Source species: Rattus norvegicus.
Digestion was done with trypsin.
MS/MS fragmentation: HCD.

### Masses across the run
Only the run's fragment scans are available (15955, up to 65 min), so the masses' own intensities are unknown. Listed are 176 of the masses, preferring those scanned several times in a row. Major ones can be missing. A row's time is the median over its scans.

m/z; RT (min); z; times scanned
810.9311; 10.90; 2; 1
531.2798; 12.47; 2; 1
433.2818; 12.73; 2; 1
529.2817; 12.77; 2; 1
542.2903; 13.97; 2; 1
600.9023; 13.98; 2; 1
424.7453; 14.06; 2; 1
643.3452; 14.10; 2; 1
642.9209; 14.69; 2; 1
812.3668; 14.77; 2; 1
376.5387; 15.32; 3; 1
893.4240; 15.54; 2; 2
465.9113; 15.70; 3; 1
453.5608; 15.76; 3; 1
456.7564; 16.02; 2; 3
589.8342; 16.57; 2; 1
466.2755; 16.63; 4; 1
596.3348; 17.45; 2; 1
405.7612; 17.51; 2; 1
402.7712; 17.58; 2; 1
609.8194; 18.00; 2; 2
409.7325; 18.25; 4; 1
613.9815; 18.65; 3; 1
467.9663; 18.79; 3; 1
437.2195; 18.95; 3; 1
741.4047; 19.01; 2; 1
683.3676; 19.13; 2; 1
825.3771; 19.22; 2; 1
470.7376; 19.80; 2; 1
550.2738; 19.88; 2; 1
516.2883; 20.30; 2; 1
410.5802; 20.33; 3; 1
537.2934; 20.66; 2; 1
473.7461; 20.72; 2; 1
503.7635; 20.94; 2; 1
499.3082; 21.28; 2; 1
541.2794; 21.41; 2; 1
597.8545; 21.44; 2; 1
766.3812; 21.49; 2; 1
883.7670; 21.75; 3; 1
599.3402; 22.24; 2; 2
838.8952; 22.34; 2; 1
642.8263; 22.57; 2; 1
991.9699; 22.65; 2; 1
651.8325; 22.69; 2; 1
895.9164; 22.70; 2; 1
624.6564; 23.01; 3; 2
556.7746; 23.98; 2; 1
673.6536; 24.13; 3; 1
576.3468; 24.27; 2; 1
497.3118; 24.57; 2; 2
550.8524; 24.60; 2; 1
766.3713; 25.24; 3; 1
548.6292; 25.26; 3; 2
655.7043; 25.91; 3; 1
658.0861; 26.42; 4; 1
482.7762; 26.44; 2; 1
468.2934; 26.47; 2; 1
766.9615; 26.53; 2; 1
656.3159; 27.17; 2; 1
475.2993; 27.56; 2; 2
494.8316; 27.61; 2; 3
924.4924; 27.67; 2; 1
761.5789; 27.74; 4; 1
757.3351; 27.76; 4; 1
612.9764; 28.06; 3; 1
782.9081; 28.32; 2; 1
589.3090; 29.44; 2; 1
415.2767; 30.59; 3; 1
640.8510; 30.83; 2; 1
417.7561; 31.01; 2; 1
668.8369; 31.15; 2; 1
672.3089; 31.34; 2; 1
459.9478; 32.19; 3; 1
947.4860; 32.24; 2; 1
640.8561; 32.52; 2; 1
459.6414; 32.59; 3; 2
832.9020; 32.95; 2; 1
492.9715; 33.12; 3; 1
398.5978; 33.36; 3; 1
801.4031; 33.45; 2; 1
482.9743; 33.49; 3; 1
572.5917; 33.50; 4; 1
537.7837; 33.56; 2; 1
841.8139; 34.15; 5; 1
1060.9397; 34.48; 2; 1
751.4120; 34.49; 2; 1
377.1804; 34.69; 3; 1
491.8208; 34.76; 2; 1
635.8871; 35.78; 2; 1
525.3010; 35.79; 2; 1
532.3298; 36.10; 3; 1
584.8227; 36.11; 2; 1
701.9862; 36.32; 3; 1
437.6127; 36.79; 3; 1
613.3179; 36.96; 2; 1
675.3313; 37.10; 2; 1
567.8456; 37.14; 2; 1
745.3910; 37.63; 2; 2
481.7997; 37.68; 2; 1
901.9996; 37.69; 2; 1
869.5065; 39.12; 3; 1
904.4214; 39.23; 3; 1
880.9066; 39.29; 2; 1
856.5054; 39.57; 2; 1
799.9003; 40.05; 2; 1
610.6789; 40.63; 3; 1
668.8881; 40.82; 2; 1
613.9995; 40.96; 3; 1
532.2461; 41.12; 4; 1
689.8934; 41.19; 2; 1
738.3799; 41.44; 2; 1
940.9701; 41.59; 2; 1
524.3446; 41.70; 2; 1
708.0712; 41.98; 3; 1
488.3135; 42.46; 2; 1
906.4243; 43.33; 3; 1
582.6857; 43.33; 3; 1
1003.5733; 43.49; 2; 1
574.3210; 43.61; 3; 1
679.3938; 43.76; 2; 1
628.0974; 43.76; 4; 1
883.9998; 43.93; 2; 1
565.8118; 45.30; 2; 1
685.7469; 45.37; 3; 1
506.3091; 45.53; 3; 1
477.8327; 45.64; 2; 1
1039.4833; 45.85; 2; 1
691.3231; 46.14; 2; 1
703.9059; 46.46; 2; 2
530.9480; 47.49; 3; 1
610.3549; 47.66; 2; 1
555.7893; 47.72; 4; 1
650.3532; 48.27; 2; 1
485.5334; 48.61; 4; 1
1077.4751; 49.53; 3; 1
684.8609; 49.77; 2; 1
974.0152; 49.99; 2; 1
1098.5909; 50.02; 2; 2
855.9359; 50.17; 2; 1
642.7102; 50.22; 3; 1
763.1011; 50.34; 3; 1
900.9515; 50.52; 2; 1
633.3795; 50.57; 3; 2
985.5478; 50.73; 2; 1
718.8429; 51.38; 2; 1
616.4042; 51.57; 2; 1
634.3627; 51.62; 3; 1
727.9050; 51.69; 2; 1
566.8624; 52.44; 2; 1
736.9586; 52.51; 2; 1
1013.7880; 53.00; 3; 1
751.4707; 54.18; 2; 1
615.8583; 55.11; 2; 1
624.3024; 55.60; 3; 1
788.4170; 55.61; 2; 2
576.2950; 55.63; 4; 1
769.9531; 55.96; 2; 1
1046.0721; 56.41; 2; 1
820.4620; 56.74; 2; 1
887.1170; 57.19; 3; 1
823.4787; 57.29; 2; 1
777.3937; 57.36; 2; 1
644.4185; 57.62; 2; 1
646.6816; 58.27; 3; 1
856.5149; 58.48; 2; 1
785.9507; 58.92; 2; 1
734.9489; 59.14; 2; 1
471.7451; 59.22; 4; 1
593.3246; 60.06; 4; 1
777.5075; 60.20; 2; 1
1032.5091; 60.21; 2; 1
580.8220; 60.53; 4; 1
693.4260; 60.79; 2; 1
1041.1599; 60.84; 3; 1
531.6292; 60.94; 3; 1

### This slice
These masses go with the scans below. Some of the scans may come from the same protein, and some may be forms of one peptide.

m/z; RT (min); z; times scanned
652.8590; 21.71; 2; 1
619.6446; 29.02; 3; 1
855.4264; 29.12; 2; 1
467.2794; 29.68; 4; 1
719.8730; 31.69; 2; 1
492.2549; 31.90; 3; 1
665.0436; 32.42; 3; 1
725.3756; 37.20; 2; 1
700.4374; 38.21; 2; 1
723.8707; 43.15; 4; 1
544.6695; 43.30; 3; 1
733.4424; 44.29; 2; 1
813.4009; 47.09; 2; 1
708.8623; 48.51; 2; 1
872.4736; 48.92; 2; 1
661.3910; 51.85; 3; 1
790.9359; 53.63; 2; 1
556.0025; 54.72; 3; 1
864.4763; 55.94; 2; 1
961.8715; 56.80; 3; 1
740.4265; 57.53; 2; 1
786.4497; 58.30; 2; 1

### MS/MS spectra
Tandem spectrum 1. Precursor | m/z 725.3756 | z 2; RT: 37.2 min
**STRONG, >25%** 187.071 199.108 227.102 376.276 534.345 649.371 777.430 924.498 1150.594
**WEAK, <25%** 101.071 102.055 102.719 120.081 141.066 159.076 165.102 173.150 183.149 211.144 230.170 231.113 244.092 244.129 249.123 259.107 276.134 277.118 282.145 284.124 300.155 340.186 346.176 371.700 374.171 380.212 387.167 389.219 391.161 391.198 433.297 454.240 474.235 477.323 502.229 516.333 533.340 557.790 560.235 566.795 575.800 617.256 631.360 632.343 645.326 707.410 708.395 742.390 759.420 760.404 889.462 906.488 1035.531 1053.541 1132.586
Peak assignments: y3 at 534.345; internal PE at 227.102; y4 at 649.371; y6 at 924.498; internal PE-CO at 199.108; y5 at 777.430; y1 at 376.276; b2 at 187.071; y8 at 1150.594; y5-NH3 at 760.404; imm. F at 120.081; internal PEF at 374.171; whole tag at 230.170; y8++ at 575.800; y7 at 1053.541; y2 at 477.323; a2 at 159.076; internal FQ at 276.134; y5-H2O at 759.420; internal PEFQ at 502.229; internal PEFQD at 617.256; internal EF-H2O at 259.107; y8-H2O++ at 566.795; y4-H2O at 631.360; b3 at 300.155; y7-H2O at 1035.531; internal ELP at 340.186; internal FQD at 391.161; y5-H2O++ at 380.212; y3-H2O at 516.333; internal LP at 211.144; internal LP-CO at 183.149; imm. E at 102.055; internal EF-CO at 249.123; y6-H2O at 906.488; y9++ at 632.343; y6-NH3++ at 454.240; internal QD at 244.092; b3-H2O at 282.145; internal EF at 277.118; y8-H2O at 1132.586; y5++ at 389.219; imm. Q at 101.071
What it could be: {"GELPEFQDGTK[TMT6plex]": "high"}
From: AH receptor-interacting protein (Aip, Q5FWY5)

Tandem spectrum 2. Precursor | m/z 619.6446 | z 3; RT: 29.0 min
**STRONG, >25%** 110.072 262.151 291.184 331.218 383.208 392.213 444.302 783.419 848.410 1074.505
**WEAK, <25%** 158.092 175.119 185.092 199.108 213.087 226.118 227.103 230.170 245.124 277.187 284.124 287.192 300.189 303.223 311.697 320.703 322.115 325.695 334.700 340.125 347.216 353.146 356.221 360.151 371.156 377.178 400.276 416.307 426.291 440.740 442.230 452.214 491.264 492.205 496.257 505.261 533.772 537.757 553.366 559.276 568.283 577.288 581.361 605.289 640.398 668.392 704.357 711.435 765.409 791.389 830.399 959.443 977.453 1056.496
Peak assignments: y2 at 262.151; b5++ at 392.213; b2 at 444.302; imm. H at 110.072; y8 at 848.410; b5 at 783.419; b3++ at 291.184; b5-H2O++ at 383.208; y10 at 1074.505; b1 at 331.218; y3 at 377.178; y5 at 605.289; internal PE-CO at 199.108; y9 at 977.453; b3 at 581.361; internal PE at 227.103; b4++ at 334.700; b9-H2O++ at 568.283; y1 at 175.119; internal PEG at 284.124; a2 at 416.307; y7 at 791.389; y6 at 704.357; a3 at 553.366; y4 at 492.205; b4-H2O++ at 325.695; y9-H2O at 959.443; b4 at 668.392; whole tag at 230.170; b5-H2O at 765.409; b6++ at 440.740; y1-NH3 at 158.092; internal PEGS at 371.156; y2-NH3 at 245.124; b2-H2O at 426.291; b7++ at 505.261; b8++ at 533.772; y10-H2O at 1056.496; internal HSD at 340.125; y10++ at 537.757; y3-NH3 at 360.151; b9++ at 577.288; a1 at 303.223; internal SVI at 300.189; y8-H2O at 830.399; a4 at 640.398; internal DP-CO at 185.092; internal HSD-H2O at 322.115; internal DP at 213.087; b7-H2O++ at 496.257
What it could be: {"[TMT6plex]-TLHSDPEGSVIDDSR": "high"}
From: AH receptor-interacting protein (Aip, Q5FWY5)

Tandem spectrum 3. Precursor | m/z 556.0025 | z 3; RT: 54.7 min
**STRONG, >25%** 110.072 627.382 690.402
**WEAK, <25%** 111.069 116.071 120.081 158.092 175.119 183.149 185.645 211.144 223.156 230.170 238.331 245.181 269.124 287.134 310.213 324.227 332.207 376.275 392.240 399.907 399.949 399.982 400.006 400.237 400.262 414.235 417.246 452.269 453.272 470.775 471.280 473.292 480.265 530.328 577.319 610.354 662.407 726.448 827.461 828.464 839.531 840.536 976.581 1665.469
Peak assignments: -
What it could be: not identified

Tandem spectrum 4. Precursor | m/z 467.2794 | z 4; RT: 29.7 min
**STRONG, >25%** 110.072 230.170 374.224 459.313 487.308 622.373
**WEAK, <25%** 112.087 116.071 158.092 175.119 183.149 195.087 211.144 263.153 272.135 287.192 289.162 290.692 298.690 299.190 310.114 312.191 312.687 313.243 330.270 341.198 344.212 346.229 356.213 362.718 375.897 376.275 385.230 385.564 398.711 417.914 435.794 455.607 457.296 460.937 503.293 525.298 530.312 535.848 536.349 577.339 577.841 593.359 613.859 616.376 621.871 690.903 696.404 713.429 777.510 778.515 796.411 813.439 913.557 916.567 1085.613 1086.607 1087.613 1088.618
Peak assignments: imm. H at 110.072; b3 at 487.308; whole tag at 230.170; b2 at 374.224; a3 at 459.313; y9++ at 621.871; y7++ at 535.848; y6 at 713.429; y1 at 175.119; b6++ at 398.711; a2 at 346.229; b4++ at 312.687; y4 at 503.293; y5 at 616.376; b7+++ iso1 at 385.564; internal PL-CO at 183.149; y2-NH3 at 272.135; b5++ at 341.198; internal GDK[TMT6plex] at 530.312; b7+++ at 385.230; b1 at 287.192; y8++ at 593.359; internal PL at 211.144; b7++ at 577.339; y1-NH3 at 158.092; b6 at 796.411; b2-H2O at 356.213; internal HG at 195.087; internal HGD at 310.114; internal PLT at 312.191; imm. R-NH3 at 112.087; y2 at 289.162; y6-NH3 at 696.404
What it could be: {"[TMT6plex]-GSLHGDK[TMT6plex]PLTINR": "high"}
From: Pro-interleukin-16 (Il16, A0A8I6AF93)

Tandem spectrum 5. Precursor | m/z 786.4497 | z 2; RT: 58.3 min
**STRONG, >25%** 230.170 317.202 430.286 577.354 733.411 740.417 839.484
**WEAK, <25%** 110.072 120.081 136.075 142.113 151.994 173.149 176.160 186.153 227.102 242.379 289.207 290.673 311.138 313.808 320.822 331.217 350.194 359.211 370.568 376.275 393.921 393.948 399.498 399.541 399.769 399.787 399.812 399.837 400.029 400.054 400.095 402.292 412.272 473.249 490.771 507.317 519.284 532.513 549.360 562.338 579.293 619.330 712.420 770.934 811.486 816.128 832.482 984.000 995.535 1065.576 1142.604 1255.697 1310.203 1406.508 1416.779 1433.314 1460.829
Peak assignments: y4 at 733.411; whole tag at 230.170; b4 at 740.417; b3 at 577.354; b1 at 317.202; b2 at 430.286; b5 at 839.484; y1 at 376.275; a4 at 712.420; a2 at 402.292; y2 at 507.317; y5 at 832.482; y7 at 1142.604; a1 at 289.207; imm. F at 120.081; a3 at 549.360; a5 at 811.486; b7 at 1065.576; imm. Y at 136.075; y6 at 995.535; internal FY at 311.138; y3-NH3 at 619.330; b2-H2O at 412.272; y8 at 1255.697; internal PE at 227.102
What it could be: {"[TMT6plex]-SIFYVPEMK[TMT6plex]": "high"}
From: Heat shock protein 75 kDa, mitochondrial (Trap1, Q5XHZ0)

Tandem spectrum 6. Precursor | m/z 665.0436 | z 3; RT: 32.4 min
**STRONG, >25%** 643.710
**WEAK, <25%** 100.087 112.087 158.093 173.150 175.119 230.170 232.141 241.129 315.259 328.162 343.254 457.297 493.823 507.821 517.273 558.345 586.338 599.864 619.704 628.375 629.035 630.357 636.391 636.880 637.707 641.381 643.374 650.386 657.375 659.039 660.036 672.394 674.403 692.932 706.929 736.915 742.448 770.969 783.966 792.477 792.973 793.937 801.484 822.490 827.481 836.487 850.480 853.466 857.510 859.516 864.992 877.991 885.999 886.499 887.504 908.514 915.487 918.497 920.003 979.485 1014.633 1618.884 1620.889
Peak assignments: prec-CH4SO+++ at 643.710; whole tag at 230.170; b5++ at 507.821; y9-CH4SO at 915.487; b10++ at 742.448; y1 at 175.119; b8++ at 650.386; b9++ at 706.929; b1 at 343.254; b3 at 586.338; b11++ at 792.973; a1 at 315.259; b2 at 457.297; y1-NH3 at 158.093; b7++ at 599.864; b4 at 657.375; y5-CH4SO at 517.273; b12++ at 836.487; y9 at 979.485; b11-H2O++ at 783.966; imm. R-NH3 at 112.087; a3 at 558.345; y6-CH4SO at 630.357; b8-H2O++ at 641.381; b12-H2O++ at 827.481; prec-H2O+++ at 659.039; b5 at 1014.633
What it could be: {"[TMT6plex]-LNEAK[TMT6plex]PSTIATSM[Oxidation]R": "high"}
From: Eukaryotic translation initiation factor 6 (Eif6, Q3KRD8)

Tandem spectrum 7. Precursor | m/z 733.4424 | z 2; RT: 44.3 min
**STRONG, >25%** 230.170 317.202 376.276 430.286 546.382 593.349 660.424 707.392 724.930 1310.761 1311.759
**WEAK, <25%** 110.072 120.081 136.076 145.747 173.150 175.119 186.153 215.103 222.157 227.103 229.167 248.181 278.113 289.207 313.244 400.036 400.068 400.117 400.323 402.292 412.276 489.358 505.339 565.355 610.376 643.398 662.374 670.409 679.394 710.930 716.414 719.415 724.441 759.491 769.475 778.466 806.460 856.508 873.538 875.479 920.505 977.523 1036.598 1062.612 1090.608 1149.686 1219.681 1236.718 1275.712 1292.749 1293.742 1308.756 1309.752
Peak assignments: whole tag at 230.170; y1 at 376.276; b1 at 317.202; b4 at 707.392; b2 at 430.286; y4 at 660.424; y3 at 546.382; prec-NH3++ at 724.930; b3 at 593.349; b5 at 806.460; y7 at 1036.598; a2 at 402.292; b6 at 920.505; y6 at 873.538; a1 at 289.207; b7 at 977.523; y5 at 759.491; a3 at 565.355; a5 at 778.466; y2 at 489.358; a4 at 679.394; y8 at 1149.686; y4-NH3 at 643.398; b8 at 1090.608; prec-H2O++ at 724.441; y6-NH3 at 856.508; a8 at 1062.612; b2-H2O at 412.276; imm. Y at 136.076; internal YN at 278.113
What it could be: {"[TMT6plex]-SLYNVNGLK[TMT6plex]": "high"}
From: Aspartate-beta-hydroxylase (Asph, A0ABK0M848)

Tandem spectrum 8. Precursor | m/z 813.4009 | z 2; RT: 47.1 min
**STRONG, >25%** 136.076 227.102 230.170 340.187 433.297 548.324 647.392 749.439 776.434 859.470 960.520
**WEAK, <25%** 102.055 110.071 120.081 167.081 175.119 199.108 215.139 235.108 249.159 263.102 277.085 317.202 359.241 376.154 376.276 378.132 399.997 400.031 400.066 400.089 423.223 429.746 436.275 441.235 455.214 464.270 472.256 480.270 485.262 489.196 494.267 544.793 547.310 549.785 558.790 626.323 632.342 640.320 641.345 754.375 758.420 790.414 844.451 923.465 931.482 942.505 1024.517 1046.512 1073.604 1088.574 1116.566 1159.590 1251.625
Peak assignments: y2 at 433.297; y3 at 548.324; y4 at 647.392; y7-CH4SO at 960.520; whole tag at 230.170; internal PEL at 340.187; y6-CH4SO at 859.470; y5 at 776.434; a2 at 235.108; y8-CH4SO at 1073.604; y1 at 376.276; y7 at 1024.517; y6 at 923.465; internal PELT at 441.235; imm. F at 120.081; y5-H2O at 758.420; internal TM[Oxidation]E at 378.132; b2 at 263.102; b4 at 489.196; imm. E at 102.055; internal M[Oxidation]EV at 376.154
What it could be: {"DFPELTM[Oxidation]EVDGK[TMT6plex]": "high"}
From: V-type proton ATPase catalytic subunit A (Atp6v1a, A0A1W2Q641)

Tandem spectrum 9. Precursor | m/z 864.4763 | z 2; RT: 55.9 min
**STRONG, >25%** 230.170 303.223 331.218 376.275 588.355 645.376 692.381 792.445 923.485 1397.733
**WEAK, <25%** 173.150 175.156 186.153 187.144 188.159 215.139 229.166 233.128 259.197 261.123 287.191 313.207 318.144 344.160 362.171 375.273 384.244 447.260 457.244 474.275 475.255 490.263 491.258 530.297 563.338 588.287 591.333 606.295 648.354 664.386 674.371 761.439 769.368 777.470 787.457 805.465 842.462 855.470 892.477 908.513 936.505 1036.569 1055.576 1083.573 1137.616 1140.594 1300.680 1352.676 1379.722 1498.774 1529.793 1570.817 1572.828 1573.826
Peak assignments: whole tag at 230.170; b1 at 331.218; y1 at 376.275; y4 at 645.376; a1 at 303.223; y5 at 792.445; y6 at 923.485; y3 at 588.355; b4 at 692.381; y10 at 1397.733; b5 at 805.465; b6 at 936.505; internal PYT at 362.171; y7 at 1036.569; y8 at 1137.616; b3 at 591.333; internal PYT-H2O at 344.160; internal PY at 261.123; b7 at 1083.573; internal PY-CO at 233.128; a5 at 777.470; a3 at 563.338; b8 at 1140.594; a4 at 664.386; internal PYTI at 475.255; b4-H2O at 674.371; b10 at 1352.676; b5-H2O at 787.457; prec-H2O++ at 855.470; y9 at 1300.680; a7 at 1055.576; internal PYTIM at 606.295; internal TI at 215.139; a6 at 908.513; y2-NH3 at 474.275; y10-H2O at 1379.722; internal TI-CO at 187.144
What it could be: {"[TMT6plex]-TPYTIMFGPDK[TMT6plex]": "high"}
From: Calnexin (Canx, P35565)

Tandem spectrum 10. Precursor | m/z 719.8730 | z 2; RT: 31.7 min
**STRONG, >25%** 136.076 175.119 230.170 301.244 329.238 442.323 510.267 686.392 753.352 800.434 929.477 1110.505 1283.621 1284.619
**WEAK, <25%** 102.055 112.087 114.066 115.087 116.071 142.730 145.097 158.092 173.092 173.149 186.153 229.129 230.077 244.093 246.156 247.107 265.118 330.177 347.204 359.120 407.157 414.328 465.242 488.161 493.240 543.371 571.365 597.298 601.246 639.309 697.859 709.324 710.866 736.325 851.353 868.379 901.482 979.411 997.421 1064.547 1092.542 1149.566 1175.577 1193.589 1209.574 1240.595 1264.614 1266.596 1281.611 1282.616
Peak assignments: whole tag at 230.170; y6 at 753.352; y1 at 175.119; b1 at 329.238; b6 at 929.477; b4 at 686.392; a1 at 301.244; y9 at 1110.505; imm. Y at 136.076; y4 at 510.267; b5 at 800.434; b2 at 442.323; y7 at 868.379; b3 at 571.365; y1-NH3 at 158.092; y8 at 997.421; a6 at 901.482; b7 at 1092.542; y2-NH3 at 229.129; y3-NH3 at 330.177; y2 at 246.156; imm. E at 102.055; y6-NH3 at 736.325; prec-H2O++ at 710.866; imm. R-NH3 at 112.087; b8 at 1193.589; internal TA at 173.092; y3 at 347.204; y4-NH3 at 493.240; internal NE at 244.093; b8-H2O at 1175.577; a7 at 1064.547; internal YT at 265.118; internal EDN at 359.120; y5 at 639.309; internal TA-CO at 145.097; a2 at 414.328; internal YT-H2O at 247.107; b9 at 1264.614; y7-NH3 at 851.353; internal EDNE at 488.161; a3 at 543.371; internal DN at 230.077; internal NEY at 407.157; y8-H2O at 979.411
What it could be: {"[TMT6plex]-VIEDNEYTAR": "high"}
From: Tyrosine-protein kinase Lyn (Lyn, Q07014)

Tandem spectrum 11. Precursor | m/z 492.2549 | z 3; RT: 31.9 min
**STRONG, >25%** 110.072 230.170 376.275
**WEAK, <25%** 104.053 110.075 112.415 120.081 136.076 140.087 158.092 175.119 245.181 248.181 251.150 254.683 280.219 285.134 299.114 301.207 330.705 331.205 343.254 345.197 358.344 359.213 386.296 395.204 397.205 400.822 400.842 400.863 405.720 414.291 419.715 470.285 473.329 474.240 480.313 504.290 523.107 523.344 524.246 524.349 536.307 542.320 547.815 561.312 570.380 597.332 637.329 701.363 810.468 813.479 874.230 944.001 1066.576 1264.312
Peak assignments: imm. H at 110.072; whole tag at 230.170; imm. Y at 136.076; y1 at 175.119; y5 at 637.329; b2 at 474.240; b4 at 701.363; y4 at 524.246; y1-NH3 at 158.092; y3 at 395.204; b1 at 359.213; b5++ at 419.715
What it could be: {"[TMT6plex]-EDLNHLEGYR": "high"}
From: Nudix hydrolase 15 (Nudt15, A0ABK0M5Z8)

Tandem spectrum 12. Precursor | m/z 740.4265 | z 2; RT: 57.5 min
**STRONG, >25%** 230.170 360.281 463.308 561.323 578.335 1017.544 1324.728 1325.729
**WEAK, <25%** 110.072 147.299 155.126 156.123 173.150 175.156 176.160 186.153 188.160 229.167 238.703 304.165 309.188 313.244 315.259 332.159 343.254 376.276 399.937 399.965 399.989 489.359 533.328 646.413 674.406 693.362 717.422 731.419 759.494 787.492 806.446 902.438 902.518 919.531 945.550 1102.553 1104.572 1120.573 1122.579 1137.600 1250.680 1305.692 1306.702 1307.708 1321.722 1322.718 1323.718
Peak assignments: whole tag at 230.170; y2 at 463.308; b2 at 561.323; b6 at 1017.544; y3 at 578.335; b5 at 902.518; b1 at 343.254; b3 at 674.406; a1 at 315.259; y7-NH3 at 1120.573; y1 at 376.276; y4 at 693.362; y5 at 806.446; a3 at 646.413; b4 at 787.492; a2 at 533.328; y6 at 919.531; y7 at 1137.600; internal W[Dioxidation]L at 332.159; prec-H2O++ at 731.419; b7 at 1104.572; a4 at 759.494; internal W[Dioxidation]L-CO at 304.165
What it could be: {"[TMT6plex]-LW[Dioxidation]LLDDSK[TMT6plex]": "fairly high"}
From: Cytoplasmic protein (Nck2, A6INR5)

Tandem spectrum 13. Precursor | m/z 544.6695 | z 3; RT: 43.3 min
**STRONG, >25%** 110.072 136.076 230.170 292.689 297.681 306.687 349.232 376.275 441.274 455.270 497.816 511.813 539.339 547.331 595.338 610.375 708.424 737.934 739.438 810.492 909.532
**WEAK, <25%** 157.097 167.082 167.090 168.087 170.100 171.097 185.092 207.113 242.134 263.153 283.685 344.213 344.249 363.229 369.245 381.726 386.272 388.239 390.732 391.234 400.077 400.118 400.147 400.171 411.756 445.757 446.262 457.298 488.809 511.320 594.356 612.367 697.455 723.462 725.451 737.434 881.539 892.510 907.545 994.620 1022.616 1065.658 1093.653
Peak assignments: y2 at 539.339; y3 at 610.375; b3++ at 306.687; y1 at 376.275; b6++ at 455.270; whole tag at 230.170; y5 at 810.492; b7++ at 511.813; imm. Y at 136.076; b3-NH3 at 595.338; b4-NH3 at 708.424; b8++ at 547.331; b3-H2O++ at 297.681; b6 at 909.532; y4 at 723.462; b3 at 612.367; y6 at 907.545; a8 at 1065.658; b5++ at 411.756; b4++ at 363.229; b1 at 386.272; b3-H2O at 594.356; a7 at 994.620; b6-H2O++ at 446.262; internal PS-CO at 157.097; internal PS at 185.092; b8 at 1093.653; b4 at 725.451; a6 at 881.539; internal PS-H2O at 167.082; a4 at 697.455; b6-NH3 at 892.510; b7 at 1022.616
What it could be: {"[TMT6plex]-RPELPSLAYK[TMT6plex]": "high"}
From: Palmitoyl-protein thioesterase ABHD10, mitochondrial (Abhd10, Q5I0K5)

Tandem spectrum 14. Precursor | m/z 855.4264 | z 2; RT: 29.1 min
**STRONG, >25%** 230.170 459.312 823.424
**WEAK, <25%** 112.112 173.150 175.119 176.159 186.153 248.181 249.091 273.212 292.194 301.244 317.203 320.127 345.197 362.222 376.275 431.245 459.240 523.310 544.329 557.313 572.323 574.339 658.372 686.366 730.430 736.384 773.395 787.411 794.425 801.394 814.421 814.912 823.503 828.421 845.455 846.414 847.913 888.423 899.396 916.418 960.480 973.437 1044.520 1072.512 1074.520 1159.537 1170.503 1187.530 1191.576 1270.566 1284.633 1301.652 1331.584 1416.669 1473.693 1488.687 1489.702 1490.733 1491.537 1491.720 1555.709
Peak assignments: prec-CH4SO++ at 823.424; y2-CH4SO at 459.312; whole tag at 230.170; y5-CH4SO at 730.430; b6 at 916.418; b9 at 1187.530; b1 at 345.197; b5 at 801.394; b2 at 459.240; y1 at 376.275; y6-CH4SO at 845.455; b3 at 572.323; y3-CH4SO at 574.339; b4 at 686.366; b8 at 1072.512; a3 at 544.329; a8 at 1044.520; y2 at 523.310; y10-CH4SO at 1301.652; a2 at 431.245; y8-CH4SO at 1074.520; y5 at 794.425; b9-NH3 at 1170.503; b7 at 973.437; y7-CH4SO at 960.480; a4 at 658.372; a9 at 1159.537; prec-H2O++ at 846.414; b6-NH3 at 899.396; a1 at 317.203; a5 at 773.395; a6 at 888.423; b10-CH4SO at 1270.566
What it could be: {"[TMT6plex]-DNLNDDGVDM[Oxidation]K[TMT6plex]": "high"}
From: Tyrosine-protein kinase Lyn (Lyn, Q07014)

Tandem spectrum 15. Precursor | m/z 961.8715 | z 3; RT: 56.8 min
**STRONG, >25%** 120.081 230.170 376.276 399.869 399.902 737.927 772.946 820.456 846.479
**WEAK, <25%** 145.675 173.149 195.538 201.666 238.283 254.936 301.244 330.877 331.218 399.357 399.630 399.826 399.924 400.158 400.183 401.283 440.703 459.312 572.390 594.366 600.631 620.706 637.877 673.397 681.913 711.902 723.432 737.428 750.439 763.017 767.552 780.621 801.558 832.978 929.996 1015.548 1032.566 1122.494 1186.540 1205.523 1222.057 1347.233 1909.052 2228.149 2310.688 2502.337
Peak assignments: whole tag at 230.170; b11++ at 772.946; y1 at 376.276; imm. F at 120.081; b12++ at 846.479; y2-CH4SO at 459.312; b10++ at 737.428; b8++ at 637.877; b3 at 801.558; b3++ at 401.283; b7++ at 594.366; b9++ at 673.397; y4 at 750.439; b1 at 331.218
What it could be: {"[TMT6plex]-TLK[TMT6plex]PGTMSAQAFLEEANLM[Oxidation]K[TMT6plex]": "high"}
From: Tyrosine-protein kinase Lyn (Lyn, Q07014)

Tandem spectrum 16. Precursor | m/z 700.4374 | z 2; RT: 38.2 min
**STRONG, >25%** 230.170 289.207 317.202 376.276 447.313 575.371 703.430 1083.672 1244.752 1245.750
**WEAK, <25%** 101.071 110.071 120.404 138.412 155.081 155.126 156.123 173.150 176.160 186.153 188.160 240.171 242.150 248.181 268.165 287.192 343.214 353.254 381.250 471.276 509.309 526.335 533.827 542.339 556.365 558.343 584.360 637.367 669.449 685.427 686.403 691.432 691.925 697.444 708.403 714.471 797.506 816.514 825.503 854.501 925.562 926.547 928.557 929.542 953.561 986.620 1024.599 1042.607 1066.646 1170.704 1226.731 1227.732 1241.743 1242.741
Peak assignments: whole tag at 230.170; b1 at 317.202; y8 at 1083.672; a1 at 289.207; y1 at 376.276; y2 at 447.313; y3 at 575.371; y4 at 703.430; b4 at 584.360; y5 at 816.514; internal PGL at 268.165; b5 at 697.444; y8++ at 542.339; a4 at 556.365; b6 at 825.503; b7 at 953.561; internal PG at 155.081; y4-NH3 at 686.403; b3 at 471.276; b8 at 1024.599; y7 at 986.620; prec-NH3++ at 691.925; y3-NH3 at 558.343; internal PGLL at 381.250; prec-H2O++ at 691.432; internal PGLLQ at 509.309; internal PGLLQQ at 637.367; y8-NH3 at 1066.646; a5 at 669.449; internal LQ at 242.150; a6 at 797.506; y8-NH3++ at 533.827; a7 at 925.562; imm. Q at 101.071
What it could be: {"[TMT6plex]-SPGLLQQAK[TMT6plex]": "high"}
From: Ring finger protein 213 (Rnf213, A0A8I6AKP6)

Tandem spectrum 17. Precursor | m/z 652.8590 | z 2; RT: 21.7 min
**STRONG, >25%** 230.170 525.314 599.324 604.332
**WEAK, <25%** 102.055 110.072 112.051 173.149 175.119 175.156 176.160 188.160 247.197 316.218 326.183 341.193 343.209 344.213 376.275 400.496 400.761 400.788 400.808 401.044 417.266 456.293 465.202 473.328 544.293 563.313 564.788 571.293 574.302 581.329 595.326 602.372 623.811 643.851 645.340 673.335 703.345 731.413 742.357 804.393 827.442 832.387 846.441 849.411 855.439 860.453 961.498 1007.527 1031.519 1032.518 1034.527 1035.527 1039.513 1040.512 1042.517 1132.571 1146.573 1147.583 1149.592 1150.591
Peak assignments: whole tag at 230.170; b6++ at 595.326; y2 at 473.328; b5 at 832.387; b4 at 703.345; b1 at 344.213; b3 at 574.302; y4 at 731.413; prec-H2O++ at 643.851; a5 at 804.393; a2 at 417.266; y6 at 961.498; y3 at 602.372; y5 at 860.453; a1 at 316.218; imm. E at 102.055
What it could be: {"[TMT6plex]-NTEEEK[TMT6plex]P": "high"}
From: Peroxidasin (Pxdn, A0A0G2JWB6)

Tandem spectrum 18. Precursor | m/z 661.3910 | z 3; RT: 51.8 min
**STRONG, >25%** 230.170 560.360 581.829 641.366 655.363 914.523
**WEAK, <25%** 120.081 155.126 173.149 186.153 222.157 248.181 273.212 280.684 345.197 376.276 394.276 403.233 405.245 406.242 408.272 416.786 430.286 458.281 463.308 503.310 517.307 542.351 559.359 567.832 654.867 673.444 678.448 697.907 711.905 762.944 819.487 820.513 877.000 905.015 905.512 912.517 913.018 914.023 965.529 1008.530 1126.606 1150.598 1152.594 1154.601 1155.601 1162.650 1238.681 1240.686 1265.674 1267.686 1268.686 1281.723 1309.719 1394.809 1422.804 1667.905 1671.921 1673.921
Peak assignments: y3 at 560.360; b6++ at 655.363; b5++ at 581.829; whole tag at 230.170; b7++ at 711.905; y1 at 376.276; y2 at 463.308; b1 at 345.197; y4 at 673.444; y9++ at 819.487; b6 at 1309.719; y5 at 820.513; b4++ at 517.307; y3++ at 280.684; b2 at 458.281; b7 at 1422.804; b5 at 1162.650; y7-NH3 at 1150.598; a6 at 1281.723; imm. F at 120.081; a7 at 1394.809; y8++ at 762.944; y3-H2O at 542.351; a2 at 430.286; b3++ at 408.272
What it could be: {"[TMT6plex]-DIK[TMT6plex]W[Dioxidation]EFIPSK[TMT6plex]": "fairly high"}
From: V-type proton ATPase catalytic subunit A (Atp6v1a, A0A1W2Q641)

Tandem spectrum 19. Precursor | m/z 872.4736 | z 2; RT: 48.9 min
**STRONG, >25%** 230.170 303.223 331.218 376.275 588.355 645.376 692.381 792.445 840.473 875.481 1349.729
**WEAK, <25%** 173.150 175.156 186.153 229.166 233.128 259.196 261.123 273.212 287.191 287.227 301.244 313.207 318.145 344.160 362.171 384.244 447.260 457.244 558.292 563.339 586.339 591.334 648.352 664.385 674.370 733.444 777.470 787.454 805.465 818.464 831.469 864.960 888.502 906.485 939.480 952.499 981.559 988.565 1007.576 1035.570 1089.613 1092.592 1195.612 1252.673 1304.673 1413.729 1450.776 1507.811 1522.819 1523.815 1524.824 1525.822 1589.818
Against scan 9, the neutral mass is about 15.99 Da heavier. Shared peaks include scan 9's b1, b3, b4, b5, y1, y3, y4 and y5. Shifted by that mass: scan 9's b6 to 952.499, y6 to 939.480, y10 to 1413.729.
Peak assignments: whole tag at 230.170; b1 at 331.218; prec-CH4SO++ at 840.473; y1 at 376.275; y4 at 645.376; y6-CH4SO at 875.481; a1 at 303.223; y10-CH4SO at 1349.729; y5 at 792.445; y3 at 588.355; b4 at 692.381; a5 at 777.470; b5 at 805.465; internal PYT at 362.171; b3 at 591.334; b6-CH4SO at 888.502; y8-CH4SO at 1089.613; y7-CH4SO at 988.565; internal PY at 261.123; a3 at 563.339; internal PY-CO at 233.128; internal PYT-H2O at 344.160; b10-CH4SO at 1304.673; a4 at 664.385; y6 at 939.480; b7-CH4SO at 1035.570; b8-CH4SO at 1092.592; y10 at 1413.729; b4-H2O at 674.370; b5-H2O at 787.454; y9-CH4SO at 1252.673; b6 at 952.499
What it could be: {"[TMT6plex]-TPYTIM[Oxidation]FGPDK[TMT6plex]": "high"}
From: Calnexin (Canx, P35565)

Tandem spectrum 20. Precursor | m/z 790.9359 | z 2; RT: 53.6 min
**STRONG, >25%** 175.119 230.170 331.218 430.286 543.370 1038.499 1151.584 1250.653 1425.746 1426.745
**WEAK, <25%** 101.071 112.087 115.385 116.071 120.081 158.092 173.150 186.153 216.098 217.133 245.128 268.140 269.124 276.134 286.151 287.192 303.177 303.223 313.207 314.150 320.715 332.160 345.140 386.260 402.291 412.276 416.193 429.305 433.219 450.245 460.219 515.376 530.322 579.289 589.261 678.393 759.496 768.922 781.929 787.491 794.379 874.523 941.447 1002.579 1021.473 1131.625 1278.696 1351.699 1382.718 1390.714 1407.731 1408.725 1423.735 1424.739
Peak assignments: y8 at 1038.499; b3 at 543.370; b2 at 430.286; b1 at 331.218; whole tag at 230.170; y1 at 175.119; y9 at 1151.584; y10 at 1250.653; a2 at 402.291; a1 at 303.223; imm. F at 120.081; y3 at 450.245; b5 at 787.491; b8 at 1131.625; a3 at 515.376; y8-NH3 at 1021.473; b2-H2O at 412.276; prec-H2O++ at 781.929; internal PFSQE at 589.261; y2-NH3 at 286.151; b6 at 874.523; y6 at 794.379; y7 at 941.447; y1-NH3 at 158.092; internal FQ at 276.134; b7 at 1002.579; internal SQ at 216.098; y3-NH3 at 433.219; imm. Q at 101.071; internal SQE at 345.140; internal PFSQ at 460.219; internal PF at 245.128; internal PF-CO at 217.133; b9 at 1278.696; y2 at 303.177; a5 at 759.496; internal PFS-H2O at 314.150; y4 at 579.289; imm. R-NH3 at 112.087; internal PFS at 332.160
What it could be: {"[TMT6plex]-TVLPFSQEFQR": "high"}
From: Cytoplasmic FMR1-interacting protein (Cyfip1, A0ABK0LKV3)

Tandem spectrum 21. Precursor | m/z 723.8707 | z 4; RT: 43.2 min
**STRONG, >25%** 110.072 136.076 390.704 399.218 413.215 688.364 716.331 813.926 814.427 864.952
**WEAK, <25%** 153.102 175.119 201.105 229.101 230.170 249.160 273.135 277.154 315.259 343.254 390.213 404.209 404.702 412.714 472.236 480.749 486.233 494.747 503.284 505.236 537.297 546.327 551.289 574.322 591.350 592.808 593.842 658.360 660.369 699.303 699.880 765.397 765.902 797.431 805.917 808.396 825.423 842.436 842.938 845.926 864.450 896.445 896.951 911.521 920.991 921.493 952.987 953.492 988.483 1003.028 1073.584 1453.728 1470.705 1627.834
Peak assignments: imm. H at 110.072; b4 at 688.364; b5++ at 413.215; y13-CH4SO++ iso1 at 814.427; imm. Y at 136.076; y13-CH4SO++ at 813.926; y7 at 716.331; y14-CH4SO++ iso1 at 864.952; y1 at 175.119; b6++ at 494.747; b5 at 825.423; whole tag at 230.170; y15-CH4SO++ iso1 at 921.493; y14-CH4SO++ at 864.450; b5-NH3++ at 404.702; y13++ at 845.926; b3 at 574.322; y15-CH4SO++ at 920.991; b2 at 503.284; b1 at 343.254; y8++ at 537.297; b5-NH3 at 808.396; a5 at 797.431; b7++ at 551.289; b8-H2O++ at 592.808; y15++ iso1 at 953.492; a4 at 660.369; y14++ iso1 at 896.951; internal YI-CO at 249.160; y9++ at 593.842; y10++ at 658.360; y8 at 1073.584; b6 at 988.483; y15++ at 952.987; b6-NH3++ at 486.233; b5-H2O++ at 404.209; a1 at 315.259; a3 at 546.327; y5 at 505.236; y14++ at 896.445; y7-NH3 at 699.303; internal YI at 277.154
What it could be: {"[TMT6plex]-IC[Carbamidomethyl]ANHYITPM[Oxidation]MELK[TMT6plex]PNAGSDR": "low", "[TMT6plex]-IC[Carbamidomethyl]ANHYITPMM[Oxidation]ELK[TMT6plex]PNAGSDR": "low"}
Positional isomers that this scan does not fully resolve.
From: RAN binding protein 1 (Ranbp1, D4A2G9)

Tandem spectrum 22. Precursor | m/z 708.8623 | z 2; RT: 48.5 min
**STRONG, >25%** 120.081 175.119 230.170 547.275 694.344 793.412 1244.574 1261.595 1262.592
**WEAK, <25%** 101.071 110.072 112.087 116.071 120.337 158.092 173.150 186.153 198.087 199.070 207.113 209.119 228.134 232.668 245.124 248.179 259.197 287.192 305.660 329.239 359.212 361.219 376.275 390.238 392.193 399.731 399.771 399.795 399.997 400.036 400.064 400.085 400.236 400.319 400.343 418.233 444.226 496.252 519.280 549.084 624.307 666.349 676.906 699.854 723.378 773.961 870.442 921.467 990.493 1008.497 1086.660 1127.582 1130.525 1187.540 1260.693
Peak assignments: whole tag at 230.170; y1 at 175.119; imm. F at 120.081; b4 at 694.344; b5 at 793.412; b3 at 547.275; b7 at 1008.497; y2-NH3 at 245.124; prec-H2O++ at 699.854; b1 at 287.192; b6 at 921.467; imm. Q at 101.071; a4 at 666.349; y1-NH3 at 158.092; y7 at 870.442; imm. R-NH3 at 112.087; a2 at 390.238; b7-H2O at 990.493; y4 at 496.252; y3-NH3 at 392.193; y6 at 723.378; internal VQ at 228.134; a1 at 259.197; b2 at 418.233; y5 at 624.307; y9 at 1130.525; a3 at 519.280
What it could be: {"[TMT6plex]-GMEFVQSFSR": "high"}
From: Ring finger protein 213 (Rnf213, A0A8I6AKP6)

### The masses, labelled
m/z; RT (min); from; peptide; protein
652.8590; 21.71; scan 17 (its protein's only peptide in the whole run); [TMT6plex]-NTEEEK[TMT6plex]P; Pxdn (rests on one peptide)
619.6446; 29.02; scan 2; [TMT6plex]-TLHSDPEGSVIDDSR; Aip
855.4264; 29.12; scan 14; [TMT6plex]-DNLNDDGVDM[Oxidation]K[TMT6plex]; Lyn
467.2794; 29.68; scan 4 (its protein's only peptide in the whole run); [TMT6plex]-GSLHGDK[TMT6plex]PLTINR; Il16 (rests on one peptide)
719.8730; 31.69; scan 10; [TMT6plex]-VIEDNEYTAR; Lyn
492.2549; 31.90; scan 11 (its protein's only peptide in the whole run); [TMT6plex]-EDLNHLEGYR; Nudt15 (rests on one peptide)
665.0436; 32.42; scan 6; [TMT6plex]-LNEAK[TMT6plex]PSTIATSM[Oxidation]R; Eif6
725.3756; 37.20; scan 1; GELPEFQDGTK[TMT6plex]; Aip
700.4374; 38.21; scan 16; [TMT6plex]-SPGLLQQAK[TMT6plex]; Rnf213
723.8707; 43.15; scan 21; [TMT6plex]-IC[Carbamidomethyl]ANHYITPM[Oxidation]MELK[TMT6plex]PNAGSDR (site uncertain); Ranbp1
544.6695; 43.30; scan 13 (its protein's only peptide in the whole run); [TMT6plex]-RPELPSLAYK[TMT6plex]; Abhd10 (rests on one peptide)
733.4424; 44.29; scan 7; [TMT6plex]-SLYNVNGLK[TMT6plex]; Asph
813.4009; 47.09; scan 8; DFPELTM[Oxidation]EVDGK[TMT6plex]; Atp6v1a
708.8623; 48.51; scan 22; [TMT6plex]-GMEFVQSFSR; Rnf213
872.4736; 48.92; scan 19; [TMT6plex]-TPYTIM[Oxidation]FGPDK[TMT6plex]; Canx
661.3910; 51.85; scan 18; [TMT6plex]-DIK[TMT6plex]W[Dioxidation]EFIPSK[TMT6plex]; Atp6v1a
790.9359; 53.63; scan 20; [TMT6plex]-TVLPFSQEFQR; Cyfip1
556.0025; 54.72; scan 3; unknown; -
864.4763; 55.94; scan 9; [TMT6plex]-TPYTIMFGPDK[TMT6plex]; Canx
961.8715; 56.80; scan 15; [TMT6plex]-TLK[TMT6plex]PGTMSAQAFLEEANLM[Oxidation]K[TMT6plex]; Lyn
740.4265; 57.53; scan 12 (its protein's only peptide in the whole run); [TMT6plex]-LW[Dioxidation]LLDDSK[TMT6plex]; Nck2 (rests on one peptide)
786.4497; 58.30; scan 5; [TMT6plex]-SIFYVPEMK[TMT6plex]; Trap1

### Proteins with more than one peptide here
- Scans 1 and 2: 2 peptides of AH receptor-interacting protein (Aip, Q5FWY5). These scans cover residues 23-33 and 40-54 of its 330 residues.
- Scans 8 and 18: 2 peptides of V-type proton ATPase catalytic subunit A (Atp6v1a, A0A1W2Q641). These scans cover residues 176-185 and 336-347 of its 663 residues.
- Scans 10, 14 and 15: 3 peptides of Tyrosine-protein kinase Lyn (Lyn, Q07014). These scans cover residues 10-20, 276-295 and 391-400 of its 512 residues.
- Scans 16 and 22: 2 peptides of Ring finger protein 213 (Rnf213, A0A8I6AKP6). These scans cover residues 484-492 and 4247-4256 of its 5158 residues.